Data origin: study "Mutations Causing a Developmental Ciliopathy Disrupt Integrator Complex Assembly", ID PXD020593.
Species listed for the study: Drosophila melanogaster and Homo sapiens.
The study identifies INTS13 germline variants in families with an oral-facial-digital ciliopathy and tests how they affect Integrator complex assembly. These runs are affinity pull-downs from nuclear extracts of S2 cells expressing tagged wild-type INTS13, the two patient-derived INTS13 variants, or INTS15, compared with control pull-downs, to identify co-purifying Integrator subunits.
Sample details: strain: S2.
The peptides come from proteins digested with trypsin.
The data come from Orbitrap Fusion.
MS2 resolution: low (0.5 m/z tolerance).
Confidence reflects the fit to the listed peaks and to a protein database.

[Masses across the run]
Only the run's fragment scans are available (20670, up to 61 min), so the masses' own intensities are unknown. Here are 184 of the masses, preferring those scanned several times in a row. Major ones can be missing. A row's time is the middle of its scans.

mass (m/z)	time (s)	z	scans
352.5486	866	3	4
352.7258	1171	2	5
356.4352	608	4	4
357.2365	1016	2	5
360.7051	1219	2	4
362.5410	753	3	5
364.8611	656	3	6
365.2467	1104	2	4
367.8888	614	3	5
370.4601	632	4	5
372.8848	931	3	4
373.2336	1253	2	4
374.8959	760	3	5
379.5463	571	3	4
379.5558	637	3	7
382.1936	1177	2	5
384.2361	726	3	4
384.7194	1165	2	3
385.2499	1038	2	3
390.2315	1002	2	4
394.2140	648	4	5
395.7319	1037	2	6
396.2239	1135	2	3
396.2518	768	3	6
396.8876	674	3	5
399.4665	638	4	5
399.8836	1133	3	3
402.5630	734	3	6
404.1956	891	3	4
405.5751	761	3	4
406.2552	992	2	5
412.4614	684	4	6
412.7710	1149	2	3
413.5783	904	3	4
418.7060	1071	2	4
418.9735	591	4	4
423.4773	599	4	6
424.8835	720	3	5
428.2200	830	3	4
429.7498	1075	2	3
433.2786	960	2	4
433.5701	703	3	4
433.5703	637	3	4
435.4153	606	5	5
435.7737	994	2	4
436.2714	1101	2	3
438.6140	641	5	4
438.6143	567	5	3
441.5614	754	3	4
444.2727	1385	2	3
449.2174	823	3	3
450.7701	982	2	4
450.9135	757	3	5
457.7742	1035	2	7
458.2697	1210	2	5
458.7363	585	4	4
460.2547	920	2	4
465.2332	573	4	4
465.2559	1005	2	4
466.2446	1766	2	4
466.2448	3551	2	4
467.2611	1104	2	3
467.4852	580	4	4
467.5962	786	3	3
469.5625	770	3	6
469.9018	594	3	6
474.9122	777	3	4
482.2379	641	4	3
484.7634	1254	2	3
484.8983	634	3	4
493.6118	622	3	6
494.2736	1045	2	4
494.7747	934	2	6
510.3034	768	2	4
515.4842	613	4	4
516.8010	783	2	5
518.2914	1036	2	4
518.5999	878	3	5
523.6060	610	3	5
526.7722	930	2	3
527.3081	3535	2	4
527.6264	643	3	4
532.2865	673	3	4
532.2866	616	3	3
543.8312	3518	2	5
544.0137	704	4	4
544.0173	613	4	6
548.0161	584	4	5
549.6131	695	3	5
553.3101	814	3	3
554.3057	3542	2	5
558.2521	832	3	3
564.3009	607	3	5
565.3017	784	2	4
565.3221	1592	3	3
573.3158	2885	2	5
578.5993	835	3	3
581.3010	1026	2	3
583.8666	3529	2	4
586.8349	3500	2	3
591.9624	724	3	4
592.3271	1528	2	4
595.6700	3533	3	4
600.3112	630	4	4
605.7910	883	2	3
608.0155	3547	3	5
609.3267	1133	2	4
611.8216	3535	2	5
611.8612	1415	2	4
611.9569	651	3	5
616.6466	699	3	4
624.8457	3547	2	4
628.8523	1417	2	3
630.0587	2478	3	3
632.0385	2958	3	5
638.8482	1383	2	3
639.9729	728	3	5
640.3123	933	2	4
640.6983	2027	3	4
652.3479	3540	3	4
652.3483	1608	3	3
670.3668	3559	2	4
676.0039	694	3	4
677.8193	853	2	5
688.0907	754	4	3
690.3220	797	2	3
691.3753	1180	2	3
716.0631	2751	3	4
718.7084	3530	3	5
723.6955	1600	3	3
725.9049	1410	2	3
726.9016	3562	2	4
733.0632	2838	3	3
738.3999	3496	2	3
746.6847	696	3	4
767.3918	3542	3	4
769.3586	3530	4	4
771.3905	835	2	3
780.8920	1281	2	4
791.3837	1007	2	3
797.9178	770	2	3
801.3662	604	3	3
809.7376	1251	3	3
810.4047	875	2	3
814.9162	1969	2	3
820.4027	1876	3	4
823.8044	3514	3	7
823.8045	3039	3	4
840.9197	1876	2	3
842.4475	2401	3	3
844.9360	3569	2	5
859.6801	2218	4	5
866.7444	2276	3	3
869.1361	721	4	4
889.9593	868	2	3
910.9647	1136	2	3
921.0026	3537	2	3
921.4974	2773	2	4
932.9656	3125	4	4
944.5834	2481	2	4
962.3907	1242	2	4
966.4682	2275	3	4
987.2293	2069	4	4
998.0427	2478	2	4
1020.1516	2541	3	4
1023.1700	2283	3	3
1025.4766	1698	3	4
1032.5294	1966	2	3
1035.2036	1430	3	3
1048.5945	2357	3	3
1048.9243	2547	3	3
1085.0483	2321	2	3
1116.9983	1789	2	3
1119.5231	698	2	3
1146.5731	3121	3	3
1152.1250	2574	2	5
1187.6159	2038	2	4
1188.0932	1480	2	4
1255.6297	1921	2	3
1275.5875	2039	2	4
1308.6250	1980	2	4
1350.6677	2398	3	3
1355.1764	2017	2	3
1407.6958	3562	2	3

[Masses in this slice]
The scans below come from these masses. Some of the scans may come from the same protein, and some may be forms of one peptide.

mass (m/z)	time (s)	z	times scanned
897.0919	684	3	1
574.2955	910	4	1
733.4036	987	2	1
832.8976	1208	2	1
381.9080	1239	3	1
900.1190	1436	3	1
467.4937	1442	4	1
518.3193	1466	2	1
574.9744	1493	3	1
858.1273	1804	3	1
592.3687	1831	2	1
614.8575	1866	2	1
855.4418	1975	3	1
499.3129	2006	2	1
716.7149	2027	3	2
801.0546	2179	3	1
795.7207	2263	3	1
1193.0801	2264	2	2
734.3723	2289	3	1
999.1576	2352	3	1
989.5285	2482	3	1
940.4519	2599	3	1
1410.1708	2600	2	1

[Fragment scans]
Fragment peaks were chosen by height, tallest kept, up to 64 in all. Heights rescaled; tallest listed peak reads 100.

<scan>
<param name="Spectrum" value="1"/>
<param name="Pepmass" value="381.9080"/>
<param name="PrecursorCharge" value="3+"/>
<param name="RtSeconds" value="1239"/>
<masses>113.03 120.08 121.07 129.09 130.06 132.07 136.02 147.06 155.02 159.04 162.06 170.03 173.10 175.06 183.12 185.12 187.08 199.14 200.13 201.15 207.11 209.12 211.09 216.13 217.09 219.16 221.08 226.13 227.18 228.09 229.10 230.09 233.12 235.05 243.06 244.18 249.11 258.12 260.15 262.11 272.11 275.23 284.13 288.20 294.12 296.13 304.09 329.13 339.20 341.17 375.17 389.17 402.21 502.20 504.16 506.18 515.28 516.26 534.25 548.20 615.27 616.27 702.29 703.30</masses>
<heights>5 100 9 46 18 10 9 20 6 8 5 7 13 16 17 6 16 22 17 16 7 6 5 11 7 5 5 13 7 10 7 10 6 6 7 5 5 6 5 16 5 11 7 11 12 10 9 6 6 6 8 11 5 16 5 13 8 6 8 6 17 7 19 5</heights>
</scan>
Putative IDs:
1. TNLISLLNKK, probability 90%
Annotation: 129.09 [y1-H2O], 147.06 [y1], 216.13 [b2], 258.12 [y2-NH3], 275.23 [y2], 329.13 [b3], 389.17 [y3], 502.20 [y4], 615.27 [y5], 616.27 [y5 13C], 702.29 [y6], 703.30 [y6 13C]

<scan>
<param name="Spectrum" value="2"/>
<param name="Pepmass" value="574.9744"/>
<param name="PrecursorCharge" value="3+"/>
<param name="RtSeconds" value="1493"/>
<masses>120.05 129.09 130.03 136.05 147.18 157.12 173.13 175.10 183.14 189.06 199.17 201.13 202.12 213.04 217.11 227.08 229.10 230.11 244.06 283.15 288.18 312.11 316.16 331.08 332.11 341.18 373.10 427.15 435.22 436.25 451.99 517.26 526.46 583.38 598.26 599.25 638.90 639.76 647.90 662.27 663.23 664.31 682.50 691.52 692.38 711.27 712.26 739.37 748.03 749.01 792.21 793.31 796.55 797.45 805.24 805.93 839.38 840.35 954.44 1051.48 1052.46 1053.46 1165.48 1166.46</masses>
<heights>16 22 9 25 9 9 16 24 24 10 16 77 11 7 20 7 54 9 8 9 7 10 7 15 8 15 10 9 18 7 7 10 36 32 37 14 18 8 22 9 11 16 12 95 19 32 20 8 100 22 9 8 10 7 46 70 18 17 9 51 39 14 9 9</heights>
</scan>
Putative IDs:
1. IDISENPDKIYFIR, probability 99%
Source protein: Histone acetyltransferase MOF (mof, O02193)
Annotation: 120.05 [imm F], 136.05 [imm Y], 157.12 [y1-H2O], 175.10 [y1], 201.13 [a2], 229.10 [b2], 288.18 [y2], 435.22 [y3], 436.25 [y3 13C], 517.26 [y8-H2O(2+)], 526.46 [y8(2+)], 583.38 [y9(2+)], 598.26 [y4], 599.25 [y4 13C], 638.90 [y10-H2O(2+)], 647.90 [y10(2+)], 691.52 [y11(2+)], 711.27 [y5], 748.03 [y12(2+)], 805.24 [y13(2+)], 839.38 [y6], 954.44 [y7], 1051.48 [y8], 1052.46 [y8 13C], 1165.48 [y9]

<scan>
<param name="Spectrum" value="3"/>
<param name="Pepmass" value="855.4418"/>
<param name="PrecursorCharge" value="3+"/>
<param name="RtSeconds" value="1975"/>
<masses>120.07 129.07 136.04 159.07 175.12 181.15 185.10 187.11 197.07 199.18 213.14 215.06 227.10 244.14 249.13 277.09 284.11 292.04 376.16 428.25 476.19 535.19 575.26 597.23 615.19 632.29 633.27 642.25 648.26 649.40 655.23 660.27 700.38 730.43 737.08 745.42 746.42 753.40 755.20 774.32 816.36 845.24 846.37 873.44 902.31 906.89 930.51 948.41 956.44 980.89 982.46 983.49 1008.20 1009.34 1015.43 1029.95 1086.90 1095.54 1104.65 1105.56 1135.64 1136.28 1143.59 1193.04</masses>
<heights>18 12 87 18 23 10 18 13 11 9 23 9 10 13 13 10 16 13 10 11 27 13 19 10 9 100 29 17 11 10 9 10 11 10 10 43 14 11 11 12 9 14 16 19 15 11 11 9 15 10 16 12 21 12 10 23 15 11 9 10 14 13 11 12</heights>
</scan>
Putative IDs: unidentified

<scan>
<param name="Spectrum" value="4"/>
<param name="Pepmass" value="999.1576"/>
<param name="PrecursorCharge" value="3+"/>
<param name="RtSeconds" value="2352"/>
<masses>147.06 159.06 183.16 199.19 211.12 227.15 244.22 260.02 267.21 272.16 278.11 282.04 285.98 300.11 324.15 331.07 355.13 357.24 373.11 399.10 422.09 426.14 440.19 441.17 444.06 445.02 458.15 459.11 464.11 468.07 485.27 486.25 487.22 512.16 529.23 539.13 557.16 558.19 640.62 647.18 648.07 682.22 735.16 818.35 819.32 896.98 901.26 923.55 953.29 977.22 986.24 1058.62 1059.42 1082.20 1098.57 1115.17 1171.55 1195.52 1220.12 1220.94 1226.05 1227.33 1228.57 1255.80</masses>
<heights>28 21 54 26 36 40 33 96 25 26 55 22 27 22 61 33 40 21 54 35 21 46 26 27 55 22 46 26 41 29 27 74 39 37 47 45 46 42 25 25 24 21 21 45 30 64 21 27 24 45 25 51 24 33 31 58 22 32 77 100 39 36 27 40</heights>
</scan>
Putative IDs:
1. SGDLLAPIIYC(cam)PELHFSEFASAIADMK, probability 99%
Source protein: AT31511p (grsm, Q8IH82)
Annotation: 147.06 [y1], 260.02 [b3], 278.11 [y2], 355.13 [b4-H2O], 373.11 [b4], 464.11 [y4], 485.27 [y13(3+)], 486.25 [b5], 557.16 [b6], 735.16 [y7], 896.98 [y16(2+)], 953.29 [y9], 977.22 [y17(2+)], 1058.62 [y18(2+)], 1115.17 [y19(2+)], 1171.55 [y20(2+)], 1220.12 [y21(2+)], 1255.80 [y22(2+)]

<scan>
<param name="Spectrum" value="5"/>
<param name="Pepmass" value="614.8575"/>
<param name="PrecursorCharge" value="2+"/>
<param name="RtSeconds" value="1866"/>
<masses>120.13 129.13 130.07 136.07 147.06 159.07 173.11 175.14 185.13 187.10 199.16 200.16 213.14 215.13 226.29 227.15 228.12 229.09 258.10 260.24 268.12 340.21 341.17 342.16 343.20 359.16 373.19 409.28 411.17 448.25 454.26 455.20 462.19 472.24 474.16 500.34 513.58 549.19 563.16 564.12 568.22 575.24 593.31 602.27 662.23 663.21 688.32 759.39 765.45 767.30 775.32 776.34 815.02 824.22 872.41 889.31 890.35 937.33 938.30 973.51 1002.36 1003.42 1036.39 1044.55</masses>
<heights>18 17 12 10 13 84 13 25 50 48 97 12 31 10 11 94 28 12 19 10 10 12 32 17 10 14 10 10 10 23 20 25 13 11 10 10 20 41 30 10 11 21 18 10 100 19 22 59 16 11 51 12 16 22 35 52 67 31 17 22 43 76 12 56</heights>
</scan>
Putative IDs:
1. LLLNLVDC(cam)LR, probability 99%
Source protein: Transcription-associated protein 1 (Nipped-A, Q8I8U7) (or a close relative)
Annotation: 175.14 [y1], 199.16 [a2], 227.15 [b2], 340.21 [b3], 448.25 [y3], 454.26 [b4], 549.19 [b5-H2O or y9-H2O(2+)], 563.16 [y4], 564.12 [y4 13C], 662.23 [y5], 663.21 [y5 13C], 775.32 [y6], 776.34 [y6 13C], 889.31 [y7], 1002.36 [y8], 1036.39 [b9-H2O]

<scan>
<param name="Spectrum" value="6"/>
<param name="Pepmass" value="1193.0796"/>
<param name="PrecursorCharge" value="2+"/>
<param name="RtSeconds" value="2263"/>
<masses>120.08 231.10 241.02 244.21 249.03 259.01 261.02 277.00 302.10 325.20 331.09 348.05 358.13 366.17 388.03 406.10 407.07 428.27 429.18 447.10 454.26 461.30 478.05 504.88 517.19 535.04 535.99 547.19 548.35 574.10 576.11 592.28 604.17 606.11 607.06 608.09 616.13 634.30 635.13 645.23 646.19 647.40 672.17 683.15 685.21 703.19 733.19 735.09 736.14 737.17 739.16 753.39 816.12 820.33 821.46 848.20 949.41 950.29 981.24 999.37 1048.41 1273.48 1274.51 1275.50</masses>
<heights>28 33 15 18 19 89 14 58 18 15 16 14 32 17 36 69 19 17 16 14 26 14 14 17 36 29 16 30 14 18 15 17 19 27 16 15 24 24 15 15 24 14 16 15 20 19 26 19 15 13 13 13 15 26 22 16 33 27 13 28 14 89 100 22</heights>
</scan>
Putative IDs:
1. EFEEVSMFLPQVESSVTDLAK, probability 99%
Source protein: Nucleolar protein 56 (Nop56, Q8IGT5)
Annotation: 120.08 [imm F], 249.03 [a2], 259.01 [b2-H2O], 277.00 [b2], 331.09 [y3], 388.03 [b3-H2O], 406.10 [b3], 407.07 [b3 13C], 517.19 [b4-H2O], 535.04 [b4], 547.19 [y5], 548.35 [y5 13C], 606.11 [a5], 616.13 [b5-H2O], 634.30 [b5], 646.19 [y6], 703.19 [b6-H2O], 733.19 [y7], 820.33 [y8], 949.41 [y9], 981.24 [b8-H2O], 999.37 [b8], 1048.41 [y10], 1273.48 [y12]

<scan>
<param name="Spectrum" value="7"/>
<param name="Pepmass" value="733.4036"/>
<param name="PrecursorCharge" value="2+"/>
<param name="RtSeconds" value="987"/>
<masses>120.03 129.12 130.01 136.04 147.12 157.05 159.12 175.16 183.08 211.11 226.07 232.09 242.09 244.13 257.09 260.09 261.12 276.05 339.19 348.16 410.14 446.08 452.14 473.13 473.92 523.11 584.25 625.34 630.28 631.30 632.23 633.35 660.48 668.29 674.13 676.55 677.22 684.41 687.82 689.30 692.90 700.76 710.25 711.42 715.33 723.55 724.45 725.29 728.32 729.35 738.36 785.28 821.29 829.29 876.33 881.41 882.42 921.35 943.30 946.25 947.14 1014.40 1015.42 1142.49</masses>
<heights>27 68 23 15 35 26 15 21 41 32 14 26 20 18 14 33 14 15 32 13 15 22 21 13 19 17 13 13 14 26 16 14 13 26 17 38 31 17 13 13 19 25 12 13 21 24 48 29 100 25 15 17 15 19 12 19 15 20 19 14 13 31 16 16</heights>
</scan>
Putative IDs:
1. LPLQANTPPGTTQK, probability 99%
Source protein: Earthbound 1 (ebd1, Q9W0N9)
Annotation: 129.12 [y1-H2O], 147.12 [y1], 183.08 [a2], 211.11 [b2], 257.09 [y2-H2O], 452.14 [b4], 631.30 [y6], 677.22 [y13(2+)], 724.45 [prec-H2O(2+)], 728.32 [y7], 729.35 [y7 13C], 738.36 [b7], 829.29 [y8], 943.30 [y9], 1014.40 [y10], 1015.42 [y10 13C], 1142.49 [y11]

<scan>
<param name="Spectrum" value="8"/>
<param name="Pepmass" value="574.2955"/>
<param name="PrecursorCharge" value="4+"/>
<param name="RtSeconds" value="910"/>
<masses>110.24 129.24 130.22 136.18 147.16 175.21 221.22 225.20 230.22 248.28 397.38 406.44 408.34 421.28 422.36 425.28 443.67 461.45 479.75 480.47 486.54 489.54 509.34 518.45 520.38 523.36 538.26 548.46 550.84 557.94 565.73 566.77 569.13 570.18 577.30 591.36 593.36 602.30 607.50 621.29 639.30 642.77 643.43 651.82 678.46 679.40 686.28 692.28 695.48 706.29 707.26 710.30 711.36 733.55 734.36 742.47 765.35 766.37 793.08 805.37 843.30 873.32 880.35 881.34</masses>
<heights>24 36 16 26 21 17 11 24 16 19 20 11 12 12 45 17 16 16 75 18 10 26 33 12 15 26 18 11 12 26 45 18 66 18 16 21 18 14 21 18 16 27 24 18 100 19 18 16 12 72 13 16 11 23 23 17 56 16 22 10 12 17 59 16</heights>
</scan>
Putative IDs:
1. SHAELTATQAALEKEHESITK, probability 99%
Source protein: Histone acetyltransferase MOF (mof, O02193)
Annotation: 110.24 [imm H], 129.24 [y1-H2O], 147.16 [y1], 225.20 [b2], 248.28 [y2], 406.44 [b8(2+)], 422.36 [y7(2+)], 425.28 [b4], 538.26 [b5], 577.30 [y5], 607.50 [y10(2+)], 621.29 [b6-H2O], 639.30 [b6], 642.77 [y11(2+)], 678.46 [y12(2+)], 692.28 [b7-H2O], 710.30 [b7], 742.47 [y13(2+)], 793.08 [y14(2+)], 843.30 [y7]

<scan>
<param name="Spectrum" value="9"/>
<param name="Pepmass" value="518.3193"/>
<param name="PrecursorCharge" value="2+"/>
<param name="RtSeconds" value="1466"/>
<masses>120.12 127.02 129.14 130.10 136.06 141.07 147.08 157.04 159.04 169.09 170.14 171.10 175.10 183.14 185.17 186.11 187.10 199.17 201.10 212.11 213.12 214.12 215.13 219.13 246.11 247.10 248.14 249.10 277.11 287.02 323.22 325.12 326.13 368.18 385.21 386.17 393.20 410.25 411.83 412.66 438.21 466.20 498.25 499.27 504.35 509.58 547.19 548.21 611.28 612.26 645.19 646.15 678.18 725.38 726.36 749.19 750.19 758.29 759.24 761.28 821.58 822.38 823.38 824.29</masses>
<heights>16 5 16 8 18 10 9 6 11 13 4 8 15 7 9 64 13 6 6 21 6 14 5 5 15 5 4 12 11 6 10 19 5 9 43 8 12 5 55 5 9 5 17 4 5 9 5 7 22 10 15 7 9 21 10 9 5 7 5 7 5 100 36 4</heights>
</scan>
Putative IDs:
1. NVPNLIPLR, probability 99%
Source protein: Transcription-associated protein 1 (Nipped-A, Q8I8U7)
Annotation: 157.04 [y1-H2O], 175.10 [y1], 186.11 [a2], 214.12 [b2], 368.18 [y3-NH3], 385.21 [y3], 386.17 [y3 13C], 411.83 [y7(2+)], 498.25 [y4], 499.27 [y4 13C], 611.28 [y5], 612.26 [y5 13C], 725.38 [y6], 726.36 [y6 13C], 822.38 [y7], 823.38 [y7 13C]

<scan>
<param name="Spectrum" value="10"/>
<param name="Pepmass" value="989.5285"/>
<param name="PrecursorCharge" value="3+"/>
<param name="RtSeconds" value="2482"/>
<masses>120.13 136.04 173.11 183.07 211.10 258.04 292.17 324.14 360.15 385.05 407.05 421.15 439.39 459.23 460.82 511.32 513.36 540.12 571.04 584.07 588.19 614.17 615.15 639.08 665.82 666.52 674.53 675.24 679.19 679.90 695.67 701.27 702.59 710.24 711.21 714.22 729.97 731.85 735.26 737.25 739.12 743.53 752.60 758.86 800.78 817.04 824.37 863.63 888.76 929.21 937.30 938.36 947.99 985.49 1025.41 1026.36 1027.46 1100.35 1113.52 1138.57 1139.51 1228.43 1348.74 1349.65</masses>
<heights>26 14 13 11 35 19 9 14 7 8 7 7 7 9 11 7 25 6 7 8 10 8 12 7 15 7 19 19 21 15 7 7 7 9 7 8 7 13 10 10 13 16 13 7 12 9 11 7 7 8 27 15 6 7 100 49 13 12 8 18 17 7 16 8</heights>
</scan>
Putative IDs:
1. SIGGGSHDLLYQEFLPLLPNLLEGLNR at M+1, probability 55%
2. SIGGGSHDLLYQEFLPLLPN(deam)LLEGLNR, probability 25%
3. other, probability 20%
Source protein: Transcription-associated protein 1 (Nipped-A, Q8I8U7), if the peptide is right
Annotation for the first candidate: 120.13 [imm F], 136.04 [imm Y], 173.11 [a2], 183.07 [b2-H2O], 258.04 [b3], 385.05 [y3-NH3], 459.23 [y4 or b6], 513.36 [y9(2+)], 588.19 [y5], 615.15 [b12(2+)], 679.19 [b13(2+)], 701.27 [y6], 731.85 [y13(2+)], 752.60 [b14(2+)], 800.78 [b15-NH3(2+) or b15-H2O(2+)], 824.37 [b9], 937.30 [b10], 938.36 [b10 13C], 1025.41 [y9], 1026.36 [y9 13C], 1100.35 [b11], 1138.57 [y10], 1228.43 [b12], 1348.74 [y12], 1349.65 [y12 13C]

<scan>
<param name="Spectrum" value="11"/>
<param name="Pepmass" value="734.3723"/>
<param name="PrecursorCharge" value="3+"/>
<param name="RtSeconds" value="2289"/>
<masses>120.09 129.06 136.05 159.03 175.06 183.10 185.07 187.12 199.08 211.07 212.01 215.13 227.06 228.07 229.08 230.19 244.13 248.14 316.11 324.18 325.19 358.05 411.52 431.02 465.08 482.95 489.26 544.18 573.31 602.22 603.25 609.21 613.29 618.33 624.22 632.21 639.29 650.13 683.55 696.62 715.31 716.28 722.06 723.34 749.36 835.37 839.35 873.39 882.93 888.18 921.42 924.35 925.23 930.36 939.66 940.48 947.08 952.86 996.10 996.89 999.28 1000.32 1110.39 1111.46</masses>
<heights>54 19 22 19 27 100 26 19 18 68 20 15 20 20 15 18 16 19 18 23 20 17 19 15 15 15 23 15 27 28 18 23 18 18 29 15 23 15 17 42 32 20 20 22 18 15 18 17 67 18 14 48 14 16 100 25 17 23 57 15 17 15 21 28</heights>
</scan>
Putative IDs:
1. LPIISDDLSHWSDIFTWR, probability 99%
Source protein: Transcription-associated protein 1 (Nipped-A, Q8I8U7)
Annotation: 120.09 [imm F], 159.03 [imm W], 175.06 [y1], 183.10 [a2], 211.07 [b2], 324.18 [b3], 609.21 [y4], 624.22 [y9(2+)], 639.29 [b6 or b11(2+)], 696.62 [y17(3+)], 715.31 [y11-H2O(2+)], 839.35 [y13(2+)], 882.93 [y14(2+)], 921.42 [b16(2+)], 924.35 [y7], 925.23 [y7 13C], 939.66 [y15(2+)], 996.10 [y16(2+)], 1110.39 [y8]

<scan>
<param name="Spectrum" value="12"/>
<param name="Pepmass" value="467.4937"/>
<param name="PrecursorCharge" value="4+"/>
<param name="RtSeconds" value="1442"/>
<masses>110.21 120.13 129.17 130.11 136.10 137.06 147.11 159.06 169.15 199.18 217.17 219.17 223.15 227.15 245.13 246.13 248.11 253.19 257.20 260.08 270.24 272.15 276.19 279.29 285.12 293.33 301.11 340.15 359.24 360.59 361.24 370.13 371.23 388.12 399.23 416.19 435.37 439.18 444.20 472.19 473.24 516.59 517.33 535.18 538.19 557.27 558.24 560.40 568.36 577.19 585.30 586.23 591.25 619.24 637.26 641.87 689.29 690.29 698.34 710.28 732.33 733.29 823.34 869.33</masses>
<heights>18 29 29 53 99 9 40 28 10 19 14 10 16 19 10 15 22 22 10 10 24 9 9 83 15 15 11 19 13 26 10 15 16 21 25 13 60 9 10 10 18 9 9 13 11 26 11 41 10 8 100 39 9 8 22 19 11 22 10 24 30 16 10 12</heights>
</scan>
Putative IDs:
1. IREWYSYHFPELVK, probability 99%
Source protein: Nucleolar protein 56 (Nop56, Q8IGT5)
Annotation: 110.21 [imm H], 120.13 [imm F], 130.11 [y1-NH3], 136.10 [imm Y], 147.11 [y1], 159.06 [imm W], 246.13 [y2], 253.19 [b2-NH3], 270.24 [b2], 293.33 [b4(2+) or y5(2+)], 359.24 [y3], 371.23 [a3], 399.23 [b3], 435.37 [y7(2+)], 557.27 [a4], 560.40 [y9(2+)], 585.30 [b4 or y5], 641.87 [y10(2+) or b9(2+)], 690.29 [b10(2+)], 732.33 [y6], 733.29 [y6 13C]

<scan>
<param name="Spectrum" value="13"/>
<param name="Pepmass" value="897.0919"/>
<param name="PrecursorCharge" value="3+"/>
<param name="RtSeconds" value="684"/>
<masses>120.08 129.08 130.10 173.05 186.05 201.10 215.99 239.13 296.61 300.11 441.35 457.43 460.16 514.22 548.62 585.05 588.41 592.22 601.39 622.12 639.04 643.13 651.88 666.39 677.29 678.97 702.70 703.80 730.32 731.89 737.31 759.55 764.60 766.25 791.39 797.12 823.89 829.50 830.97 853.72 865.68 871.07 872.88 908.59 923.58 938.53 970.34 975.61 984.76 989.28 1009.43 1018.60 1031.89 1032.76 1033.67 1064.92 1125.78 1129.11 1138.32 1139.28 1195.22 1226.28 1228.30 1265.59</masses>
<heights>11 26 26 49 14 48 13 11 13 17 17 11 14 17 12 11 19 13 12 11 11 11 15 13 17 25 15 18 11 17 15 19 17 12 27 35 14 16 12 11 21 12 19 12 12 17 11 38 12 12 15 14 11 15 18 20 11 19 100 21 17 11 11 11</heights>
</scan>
Putative IDs: unknown

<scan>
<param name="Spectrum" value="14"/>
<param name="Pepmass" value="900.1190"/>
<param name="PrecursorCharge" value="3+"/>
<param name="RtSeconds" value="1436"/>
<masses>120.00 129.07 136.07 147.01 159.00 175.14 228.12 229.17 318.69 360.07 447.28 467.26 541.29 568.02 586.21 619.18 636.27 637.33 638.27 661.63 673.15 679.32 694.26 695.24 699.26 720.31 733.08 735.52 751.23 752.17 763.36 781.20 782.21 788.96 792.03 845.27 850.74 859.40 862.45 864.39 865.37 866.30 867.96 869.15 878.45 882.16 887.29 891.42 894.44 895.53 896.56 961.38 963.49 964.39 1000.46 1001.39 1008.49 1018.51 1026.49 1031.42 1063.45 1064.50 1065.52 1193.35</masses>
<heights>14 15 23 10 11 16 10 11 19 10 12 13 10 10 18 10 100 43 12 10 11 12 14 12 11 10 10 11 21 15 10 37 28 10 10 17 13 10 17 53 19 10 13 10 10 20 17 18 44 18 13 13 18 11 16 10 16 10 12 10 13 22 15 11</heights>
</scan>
Putative IDs:
1. NNKNDIYVSNITEETVLDPNHLR, probability 99%
Source protein: Protein claret segregational (ncd, P20480)
Annotation: 136.07 [imm Y], 175.14 [y1], 229.17 [b2], 318.69 [y5(2+)], 586.21 [b5], 636.27 [y5], 637.33 [y5 13C], 699.26 [b6], 751.23 [y6], 781.20 [y20(3+)], 859.40 [b15-H2O(2+)], 862.45 [b7 or y22(3+)], 864.39 [y7], 865.37 [y7 13C], 894.44 [prec-H2O(3+)], 961.38 [b8], 963.49 [y8], 964.39 [y8 13C], 1000.46 [y17(2+)], 1031.42 [b9-NH3], 1064.50 [y9], 1065.52 [y9 13C]

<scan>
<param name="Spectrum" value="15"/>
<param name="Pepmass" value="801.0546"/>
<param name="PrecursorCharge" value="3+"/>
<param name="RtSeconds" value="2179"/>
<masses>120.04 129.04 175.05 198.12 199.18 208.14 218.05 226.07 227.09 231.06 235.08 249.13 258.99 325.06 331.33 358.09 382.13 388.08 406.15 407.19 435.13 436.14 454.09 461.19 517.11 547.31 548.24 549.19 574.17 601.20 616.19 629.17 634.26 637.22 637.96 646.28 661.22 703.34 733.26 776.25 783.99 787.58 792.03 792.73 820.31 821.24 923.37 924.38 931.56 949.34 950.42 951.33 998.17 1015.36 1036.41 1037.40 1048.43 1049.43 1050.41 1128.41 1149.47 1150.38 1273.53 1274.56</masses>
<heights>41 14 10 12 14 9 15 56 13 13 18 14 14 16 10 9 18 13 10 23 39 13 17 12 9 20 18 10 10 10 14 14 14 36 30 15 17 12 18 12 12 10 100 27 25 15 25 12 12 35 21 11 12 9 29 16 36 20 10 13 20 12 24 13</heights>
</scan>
Relative to scan 6, the neutral mass is about 16.00 Da heavier. Recurring here: that scan's b5, y5, y6, y7, y8, y9, y10 and y12. Shifted by that mass: that scan's b8 to 1015.36.
Putative IDs:
1. EFEEVSM(ox)FLPQVESSVTDLAK, probability 99%
Source protein: Nucleolar protein 56 (Nop56, Q8IGT5)
Annotation: 120.04 [imm F], 129.04 [y1-H2O], 218.05 [y2], 258.99 [b2-H2O], 388.08 [b3-H2O], 406.15 [b3], 517.11 [b4-H2O], 547.31 [y5], 616.19 [b5-H2O], 634.26 [b5], 637.22 [y12(2+)], 646.28 [y6], 733.26 [y7], 820.31 [y8], 821.24 [y8 13C], 949.34 [y9], 950.42 [y9 13C], 1015.36 [b8], 1048.43 [y10], 1049.43 [y10 13C], 1128.41 [b9], 1273.53 [y12], 1274.56 [y12 13C]

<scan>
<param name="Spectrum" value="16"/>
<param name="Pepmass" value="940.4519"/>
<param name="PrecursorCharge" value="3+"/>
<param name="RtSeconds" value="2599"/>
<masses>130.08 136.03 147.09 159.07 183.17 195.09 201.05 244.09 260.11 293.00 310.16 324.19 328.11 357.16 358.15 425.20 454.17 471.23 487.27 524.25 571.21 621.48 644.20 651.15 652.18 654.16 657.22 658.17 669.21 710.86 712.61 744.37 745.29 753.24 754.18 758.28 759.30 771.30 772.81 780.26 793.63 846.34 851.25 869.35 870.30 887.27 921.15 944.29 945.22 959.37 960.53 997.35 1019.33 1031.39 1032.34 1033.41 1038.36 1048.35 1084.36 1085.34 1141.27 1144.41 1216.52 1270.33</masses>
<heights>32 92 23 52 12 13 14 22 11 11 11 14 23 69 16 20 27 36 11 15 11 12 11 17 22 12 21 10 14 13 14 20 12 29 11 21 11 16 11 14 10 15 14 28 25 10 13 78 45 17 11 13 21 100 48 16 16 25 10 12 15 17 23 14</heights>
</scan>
Putative IDs:
1. ETDPPETVQSWIEYLSGETWNPLK, probability 99%
Source protein: Golgi phosphoprotein 3 homolog sauron (sau, Q9VQ93)
Annotation: 136.03 [imm Y], 147.09 [y1], 159.07 [imm W], 260.11 [y2], 357.16 [y3], 358.15 [y3 13C], 454.17 [y4-NH3], 471.23 [y4], 651.15 [b6-H2O], 657.22 [y5], 658.17 [y5 13C], 669.21 [b6], 758.28 [y6], 759.30 [y6 13C], 851.25 [b8-H2O], 869.35 [b8 or y7-H2O], 887.27 [y7], 944.29 [y8], 945.22 [y8 13C], 997.35 [b9], 1031.39 [y9], 1032.34 [y9 13C], 1084.36 [b10], 1144.41 [y10], 1270.33 [b11]

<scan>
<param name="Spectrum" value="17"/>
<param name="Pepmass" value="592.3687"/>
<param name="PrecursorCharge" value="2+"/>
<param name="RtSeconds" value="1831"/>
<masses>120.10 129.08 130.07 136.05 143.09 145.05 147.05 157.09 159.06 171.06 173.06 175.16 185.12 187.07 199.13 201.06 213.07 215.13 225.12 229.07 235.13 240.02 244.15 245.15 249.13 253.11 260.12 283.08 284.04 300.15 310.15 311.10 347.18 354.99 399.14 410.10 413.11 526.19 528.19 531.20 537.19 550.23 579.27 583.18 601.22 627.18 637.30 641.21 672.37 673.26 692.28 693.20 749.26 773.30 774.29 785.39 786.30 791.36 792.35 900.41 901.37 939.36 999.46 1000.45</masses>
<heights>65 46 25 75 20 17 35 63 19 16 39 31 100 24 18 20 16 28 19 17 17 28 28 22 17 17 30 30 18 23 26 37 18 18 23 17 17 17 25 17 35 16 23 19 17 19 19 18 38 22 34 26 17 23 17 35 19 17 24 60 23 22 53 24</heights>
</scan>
Putative IDs:
1. LAVDLAEVIIK, probability 99%
Source protein: Transcription-associated protein 1 (Nipped-A, Q8I8U7)
Annotation: 129.08 [y1-H2O], 147.05 [y1], 157.09 [a2], 185.12 [b2], 260.12 [y2], 399.14 [b4], 601.22 [y5], 672.37 [y6], 673.26 [y6 13C], 785.39 [y7], 786.30 [y7 13C], 900.41 [y8], 901.37 [y8 13C], 999.46 [y9], 1000.45 [y9 13C]

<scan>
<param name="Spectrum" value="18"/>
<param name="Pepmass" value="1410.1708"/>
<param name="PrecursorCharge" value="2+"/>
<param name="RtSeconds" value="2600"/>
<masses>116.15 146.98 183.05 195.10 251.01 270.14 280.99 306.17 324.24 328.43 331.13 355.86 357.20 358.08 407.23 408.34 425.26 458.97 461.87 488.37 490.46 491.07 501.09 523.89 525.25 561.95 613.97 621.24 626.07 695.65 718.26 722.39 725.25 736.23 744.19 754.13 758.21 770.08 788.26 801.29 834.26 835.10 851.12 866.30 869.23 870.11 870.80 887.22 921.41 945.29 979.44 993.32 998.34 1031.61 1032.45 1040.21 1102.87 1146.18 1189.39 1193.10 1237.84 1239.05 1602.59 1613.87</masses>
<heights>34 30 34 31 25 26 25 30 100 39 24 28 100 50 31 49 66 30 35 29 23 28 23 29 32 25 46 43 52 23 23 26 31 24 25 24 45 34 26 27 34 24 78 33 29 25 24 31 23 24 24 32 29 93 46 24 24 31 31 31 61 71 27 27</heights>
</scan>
The same neutral mass as scan 16, in a different charge state and at about the same time. The peaks in common include that scan's y1, y3, y6, y7 and y9.
Putative IDs:
1. ETDPPETVQSWIEYLSGETWNPLK, probability 90%
Source protein: Golgi phosphoprotein 3 homolog sauron (sau, Q9VQ93)
Annotation: 146.98 [y1], 357.20 [y3], 758.21 [y6], 770.08 [b7], 851.12 [b8-H2O], 869.23 [b8], 887.22 [y7], 979.44 [b9-H2O], 1031.61 [y9], 1032.45 [y9 13C], 1189.39 [y20(2+)], 1237.84 [y21(2+)]

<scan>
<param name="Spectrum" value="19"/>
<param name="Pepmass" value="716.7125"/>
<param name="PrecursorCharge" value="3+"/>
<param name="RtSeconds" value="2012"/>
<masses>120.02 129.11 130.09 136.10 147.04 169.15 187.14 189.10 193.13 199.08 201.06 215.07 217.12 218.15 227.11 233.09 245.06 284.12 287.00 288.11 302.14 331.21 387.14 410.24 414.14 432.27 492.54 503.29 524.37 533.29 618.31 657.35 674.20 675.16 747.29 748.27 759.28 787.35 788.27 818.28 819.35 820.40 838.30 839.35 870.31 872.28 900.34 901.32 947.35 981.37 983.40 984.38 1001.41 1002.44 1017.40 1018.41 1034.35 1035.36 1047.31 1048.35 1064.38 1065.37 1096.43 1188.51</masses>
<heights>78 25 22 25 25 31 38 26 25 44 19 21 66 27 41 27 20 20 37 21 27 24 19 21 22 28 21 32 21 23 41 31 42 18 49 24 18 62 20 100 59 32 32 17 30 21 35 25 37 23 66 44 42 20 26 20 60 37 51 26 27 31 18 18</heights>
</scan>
Putative IDs:
1. LFFHELLTLSEAEDATLAK, probability 99%
Source protein: Transcription-associated protein 1 (Nipped-A, Q8I8U7)
Annotation: 120.02 [imm F], 147.04 [y1], 233.09 [a2], 331.21 [y3], 414.14 [y4-H2O], 432.27 [y4], 503.29 [y5], 618.31 [y6], 674.20 [b5], 675.16 [b5 13C], 747.29 [y7], 748.27 [y7 13C], 759.28 [a6], 787.35 [b6], 788.27 [b6 13C], 818.28 [y8], 819.35 [y8 13C], 900.34 [b7], 901.32 [b7 13C], 947.35 [y9], 983.40 [b8-H2O], 984.38 [b8-H2O 13C], 1001.41 [b8 or b18(2+)], 1034.35 [y10], 1035.36 [y10 13C]

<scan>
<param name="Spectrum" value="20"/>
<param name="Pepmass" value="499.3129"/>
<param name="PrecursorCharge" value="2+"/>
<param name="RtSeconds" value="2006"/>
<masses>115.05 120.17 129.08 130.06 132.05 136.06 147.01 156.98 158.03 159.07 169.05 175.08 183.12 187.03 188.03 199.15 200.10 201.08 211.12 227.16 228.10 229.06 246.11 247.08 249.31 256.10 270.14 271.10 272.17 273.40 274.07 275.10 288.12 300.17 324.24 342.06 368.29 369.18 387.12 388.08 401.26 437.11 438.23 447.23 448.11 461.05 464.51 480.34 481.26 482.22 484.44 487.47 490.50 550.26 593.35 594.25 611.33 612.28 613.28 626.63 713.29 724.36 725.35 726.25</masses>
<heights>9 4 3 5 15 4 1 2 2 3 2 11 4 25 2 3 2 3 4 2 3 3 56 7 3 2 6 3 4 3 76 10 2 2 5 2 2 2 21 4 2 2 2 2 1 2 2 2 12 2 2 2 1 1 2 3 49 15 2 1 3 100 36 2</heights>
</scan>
Putative IDs:
1. SWLLPLLR, probability 90%
Annotation: 159.07 [imm W], 175.08 [y1], 246.11 [a2], 256.10 [b2-H2O], 270.14 [y2-H2O], 274.07 [b2], 369.18 [b3-H2O], 387.12 [b3], 388.08 [b3 13C], 401.26 [y3], 481.26 [y4-NH3], 593.35 [y5-H2O], 594.25 [y5-NH3], 611.33 [y5], 612.28 [y5 13C], 724.36 [y6], 725.35 [y6 13C]

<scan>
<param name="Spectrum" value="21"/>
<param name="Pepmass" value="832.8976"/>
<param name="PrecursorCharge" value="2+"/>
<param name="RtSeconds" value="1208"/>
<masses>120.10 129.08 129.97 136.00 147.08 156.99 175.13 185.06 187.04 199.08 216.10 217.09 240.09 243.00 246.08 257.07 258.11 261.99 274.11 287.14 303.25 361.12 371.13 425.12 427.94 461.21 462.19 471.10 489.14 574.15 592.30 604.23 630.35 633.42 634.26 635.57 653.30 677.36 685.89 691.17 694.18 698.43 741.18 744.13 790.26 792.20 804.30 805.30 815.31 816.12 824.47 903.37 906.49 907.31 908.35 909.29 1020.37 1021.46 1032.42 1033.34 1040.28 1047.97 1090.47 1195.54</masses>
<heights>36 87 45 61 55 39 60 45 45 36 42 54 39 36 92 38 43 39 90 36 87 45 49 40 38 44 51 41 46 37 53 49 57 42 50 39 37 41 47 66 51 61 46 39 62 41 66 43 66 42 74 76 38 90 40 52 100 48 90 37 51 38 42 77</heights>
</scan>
Putative IDs:
1. TDGTEEELIQESSVK, probability 99%
Source protein: Transcription-associated protein 1 (Nipped-A, Q8I8U7)
Annotation: 147.08 [y1], 217.09 [b2], 246.08 [y2 or a3], 274.11 [b3], 677.36 [y6], 790.26 [y7], 903.37 [y8], 1032.42 [y9], 1033.34 [y9 13C]

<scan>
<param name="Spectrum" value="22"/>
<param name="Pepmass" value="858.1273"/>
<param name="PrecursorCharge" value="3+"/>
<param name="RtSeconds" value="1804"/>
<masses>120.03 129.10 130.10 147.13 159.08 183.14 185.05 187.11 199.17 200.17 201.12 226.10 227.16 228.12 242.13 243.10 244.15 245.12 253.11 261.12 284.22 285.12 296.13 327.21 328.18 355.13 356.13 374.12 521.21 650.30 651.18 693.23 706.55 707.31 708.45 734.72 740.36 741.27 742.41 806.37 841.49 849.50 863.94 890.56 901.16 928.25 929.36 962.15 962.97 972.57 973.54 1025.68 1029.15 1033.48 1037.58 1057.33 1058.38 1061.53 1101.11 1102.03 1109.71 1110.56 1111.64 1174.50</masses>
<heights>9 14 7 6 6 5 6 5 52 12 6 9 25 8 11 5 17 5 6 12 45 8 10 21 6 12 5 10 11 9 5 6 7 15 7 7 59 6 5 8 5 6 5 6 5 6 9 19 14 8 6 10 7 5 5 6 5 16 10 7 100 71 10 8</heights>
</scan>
Putative IDs:
1. LIGAPPTPYQEDEKNIVSVFINK, probability 99%
Source protein: Transcription-associated protein 1 (Nipped-A, Q8I8U7)
Annotation: 120.03 [imm F], 129.10 [y1-H2O], 147.13 [y1], 199.17 [a2], 227.16 [b2], 261.12 [y2], 284.22 [b3], 327.21 [a4], 355.13 [b4], 374.12 [y3], 521.21 [y4], 650.30 [b7], 651.18 [b7 13C], 707.31 [y6], 708.45 [y6 13C], 740.36 [y19(3+)], 806.37 [y7], 962.15 [y16(2+)], 1033.48 [y9], 1061.53 [y18(2+)], 1109.71 [y19(2+)]

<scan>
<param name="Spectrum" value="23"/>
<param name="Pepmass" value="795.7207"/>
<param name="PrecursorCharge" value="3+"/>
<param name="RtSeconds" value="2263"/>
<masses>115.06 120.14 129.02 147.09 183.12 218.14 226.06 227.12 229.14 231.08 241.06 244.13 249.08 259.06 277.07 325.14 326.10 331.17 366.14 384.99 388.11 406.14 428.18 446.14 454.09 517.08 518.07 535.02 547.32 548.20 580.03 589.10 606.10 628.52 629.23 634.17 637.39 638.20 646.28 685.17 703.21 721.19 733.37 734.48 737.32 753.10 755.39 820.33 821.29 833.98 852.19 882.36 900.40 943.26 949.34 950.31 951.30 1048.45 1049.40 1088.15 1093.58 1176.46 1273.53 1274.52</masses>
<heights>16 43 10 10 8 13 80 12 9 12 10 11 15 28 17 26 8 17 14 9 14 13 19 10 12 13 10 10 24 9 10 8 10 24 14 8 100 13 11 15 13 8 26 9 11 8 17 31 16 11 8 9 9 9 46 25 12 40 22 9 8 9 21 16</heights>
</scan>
Same neutral mass as scan 6, in a different charge state and at about the same time. The peaks in common include that scan's y3, y5, y6, y7, y8, y9, y10 and y12.
Putative IDs:
1. EFEEVSMFLPQVESSVTDLAK, probability 99%
Source protein: Nucleolar protein 56 (Nop56, Q8IGT5)
Annotation: 120.14 [imm F], 129.02 [y1-H2O], 147.09 [y1], 218.14 [y2], 249.08 [a2], 259.06 [b2-H2O], 277.07 [b2], 331.17 [y3], 388.11 [b3-H2O], 406.14 [b3], 428.18 [y4-H2O], 446.14 [y4], 517.08 [b4-H2O], 535.02 [b4], 547.32 [y5], 548.20 [y5 13C], 629.23 [y6-NH3], 634.17 [b5], 637.39 [y12(2+)], 646.28 [y6], 703.21 [b6-H2O], 721.19 [b6], 733.37 [y7], 734.48 [y7 13C], 820.33 [y8], 821.29 [y8 13C], 852.19 [b7], 949.34 [y9], 950.31 [y9 13C], 1048.45 [y10], 1049.40 [y10 13C], 1176.46 [y11], 1273.53 [y12], 1274.52 [y12 13C]

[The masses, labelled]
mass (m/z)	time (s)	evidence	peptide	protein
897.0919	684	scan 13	unlabelled	-
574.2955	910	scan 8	SHAELTATQAALEKEHESITK	mof
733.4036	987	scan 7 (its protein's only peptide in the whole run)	LPLQANTPPGTTQK	ebd1 (rests on one peptide)
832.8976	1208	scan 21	TDGTEEELIQESSVK	Nipped-A
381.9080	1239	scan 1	TNLISLLNKK	-
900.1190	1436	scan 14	NNKNDIYVSNITEETVLDPNHLR	ncd
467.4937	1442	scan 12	IREWYSYHFPELVK	Nop56
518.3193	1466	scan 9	NVPNLIPLR	Nipped-A
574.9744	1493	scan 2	IDISENPDKIYFIR	mof
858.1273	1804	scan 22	LIGAPPTPYQEDEKNIVSVFINK	Nipped-A
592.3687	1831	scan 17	LAVDLAEVIIK	Nipped-A
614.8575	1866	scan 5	LLLNLVDC(cam)LR	Nipped-A (or a close relative)
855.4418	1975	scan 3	unlabelled	-
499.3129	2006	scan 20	SWLLPLLR	-
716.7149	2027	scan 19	LFFHELLTLSEAEDATLAK	Nipped-A
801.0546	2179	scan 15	EFEEVSM(ox)FLPQVESSVTDLAK	Nop56
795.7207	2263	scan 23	EFEEVSMFLPQVESSVTDLAK	Nop56
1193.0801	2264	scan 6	EFEEVSMFLPQVESSVTDLAK	Nop56
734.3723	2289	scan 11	LPIISDDLSHWSDIFTWR	Nipped-A
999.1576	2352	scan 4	SGDLLAPIIYC(cam)PELHFSEFASAIADMK	grsm
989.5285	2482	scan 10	SIGGGSHDLLYQEFLPLLPNLLEGLNR at M+1 (uncertain)	Nipped-A, if the peptide is right
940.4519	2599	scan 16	ETDPPETVQSWIEYLSGETWNPLK	sau
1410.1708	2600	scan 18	ETDPPETVQSWIEYLSGETWNPLK	sau

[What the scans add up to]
- Scans 2 and 8: 2 peptides of Histone acetyltransferase MOF (mof, O02193). These scans cover residues 373-386 and 519-539 of its 827 residues.
- Scans 5, 9, 11, 17, 19, 21 and 22: 7 peptides of Transcription-associated protein 1 (Nipped-A, Q8I8U7). These scans cover residues 415-424, 1284-1302, 1308-1316, 1722-1744, 1936-1946, 1960-1974 and 2891-2908 of its 3790 residues. 1 of the peptides could also come from a close relative. Scan 10 may belong here too.
- Scans 6, 12, 15 and 23: 2 peptides of Nucleolar protein 56 (Nop56, Q8IGT5). These scans cover residues 21-41 and 190-203 of its 496 residues.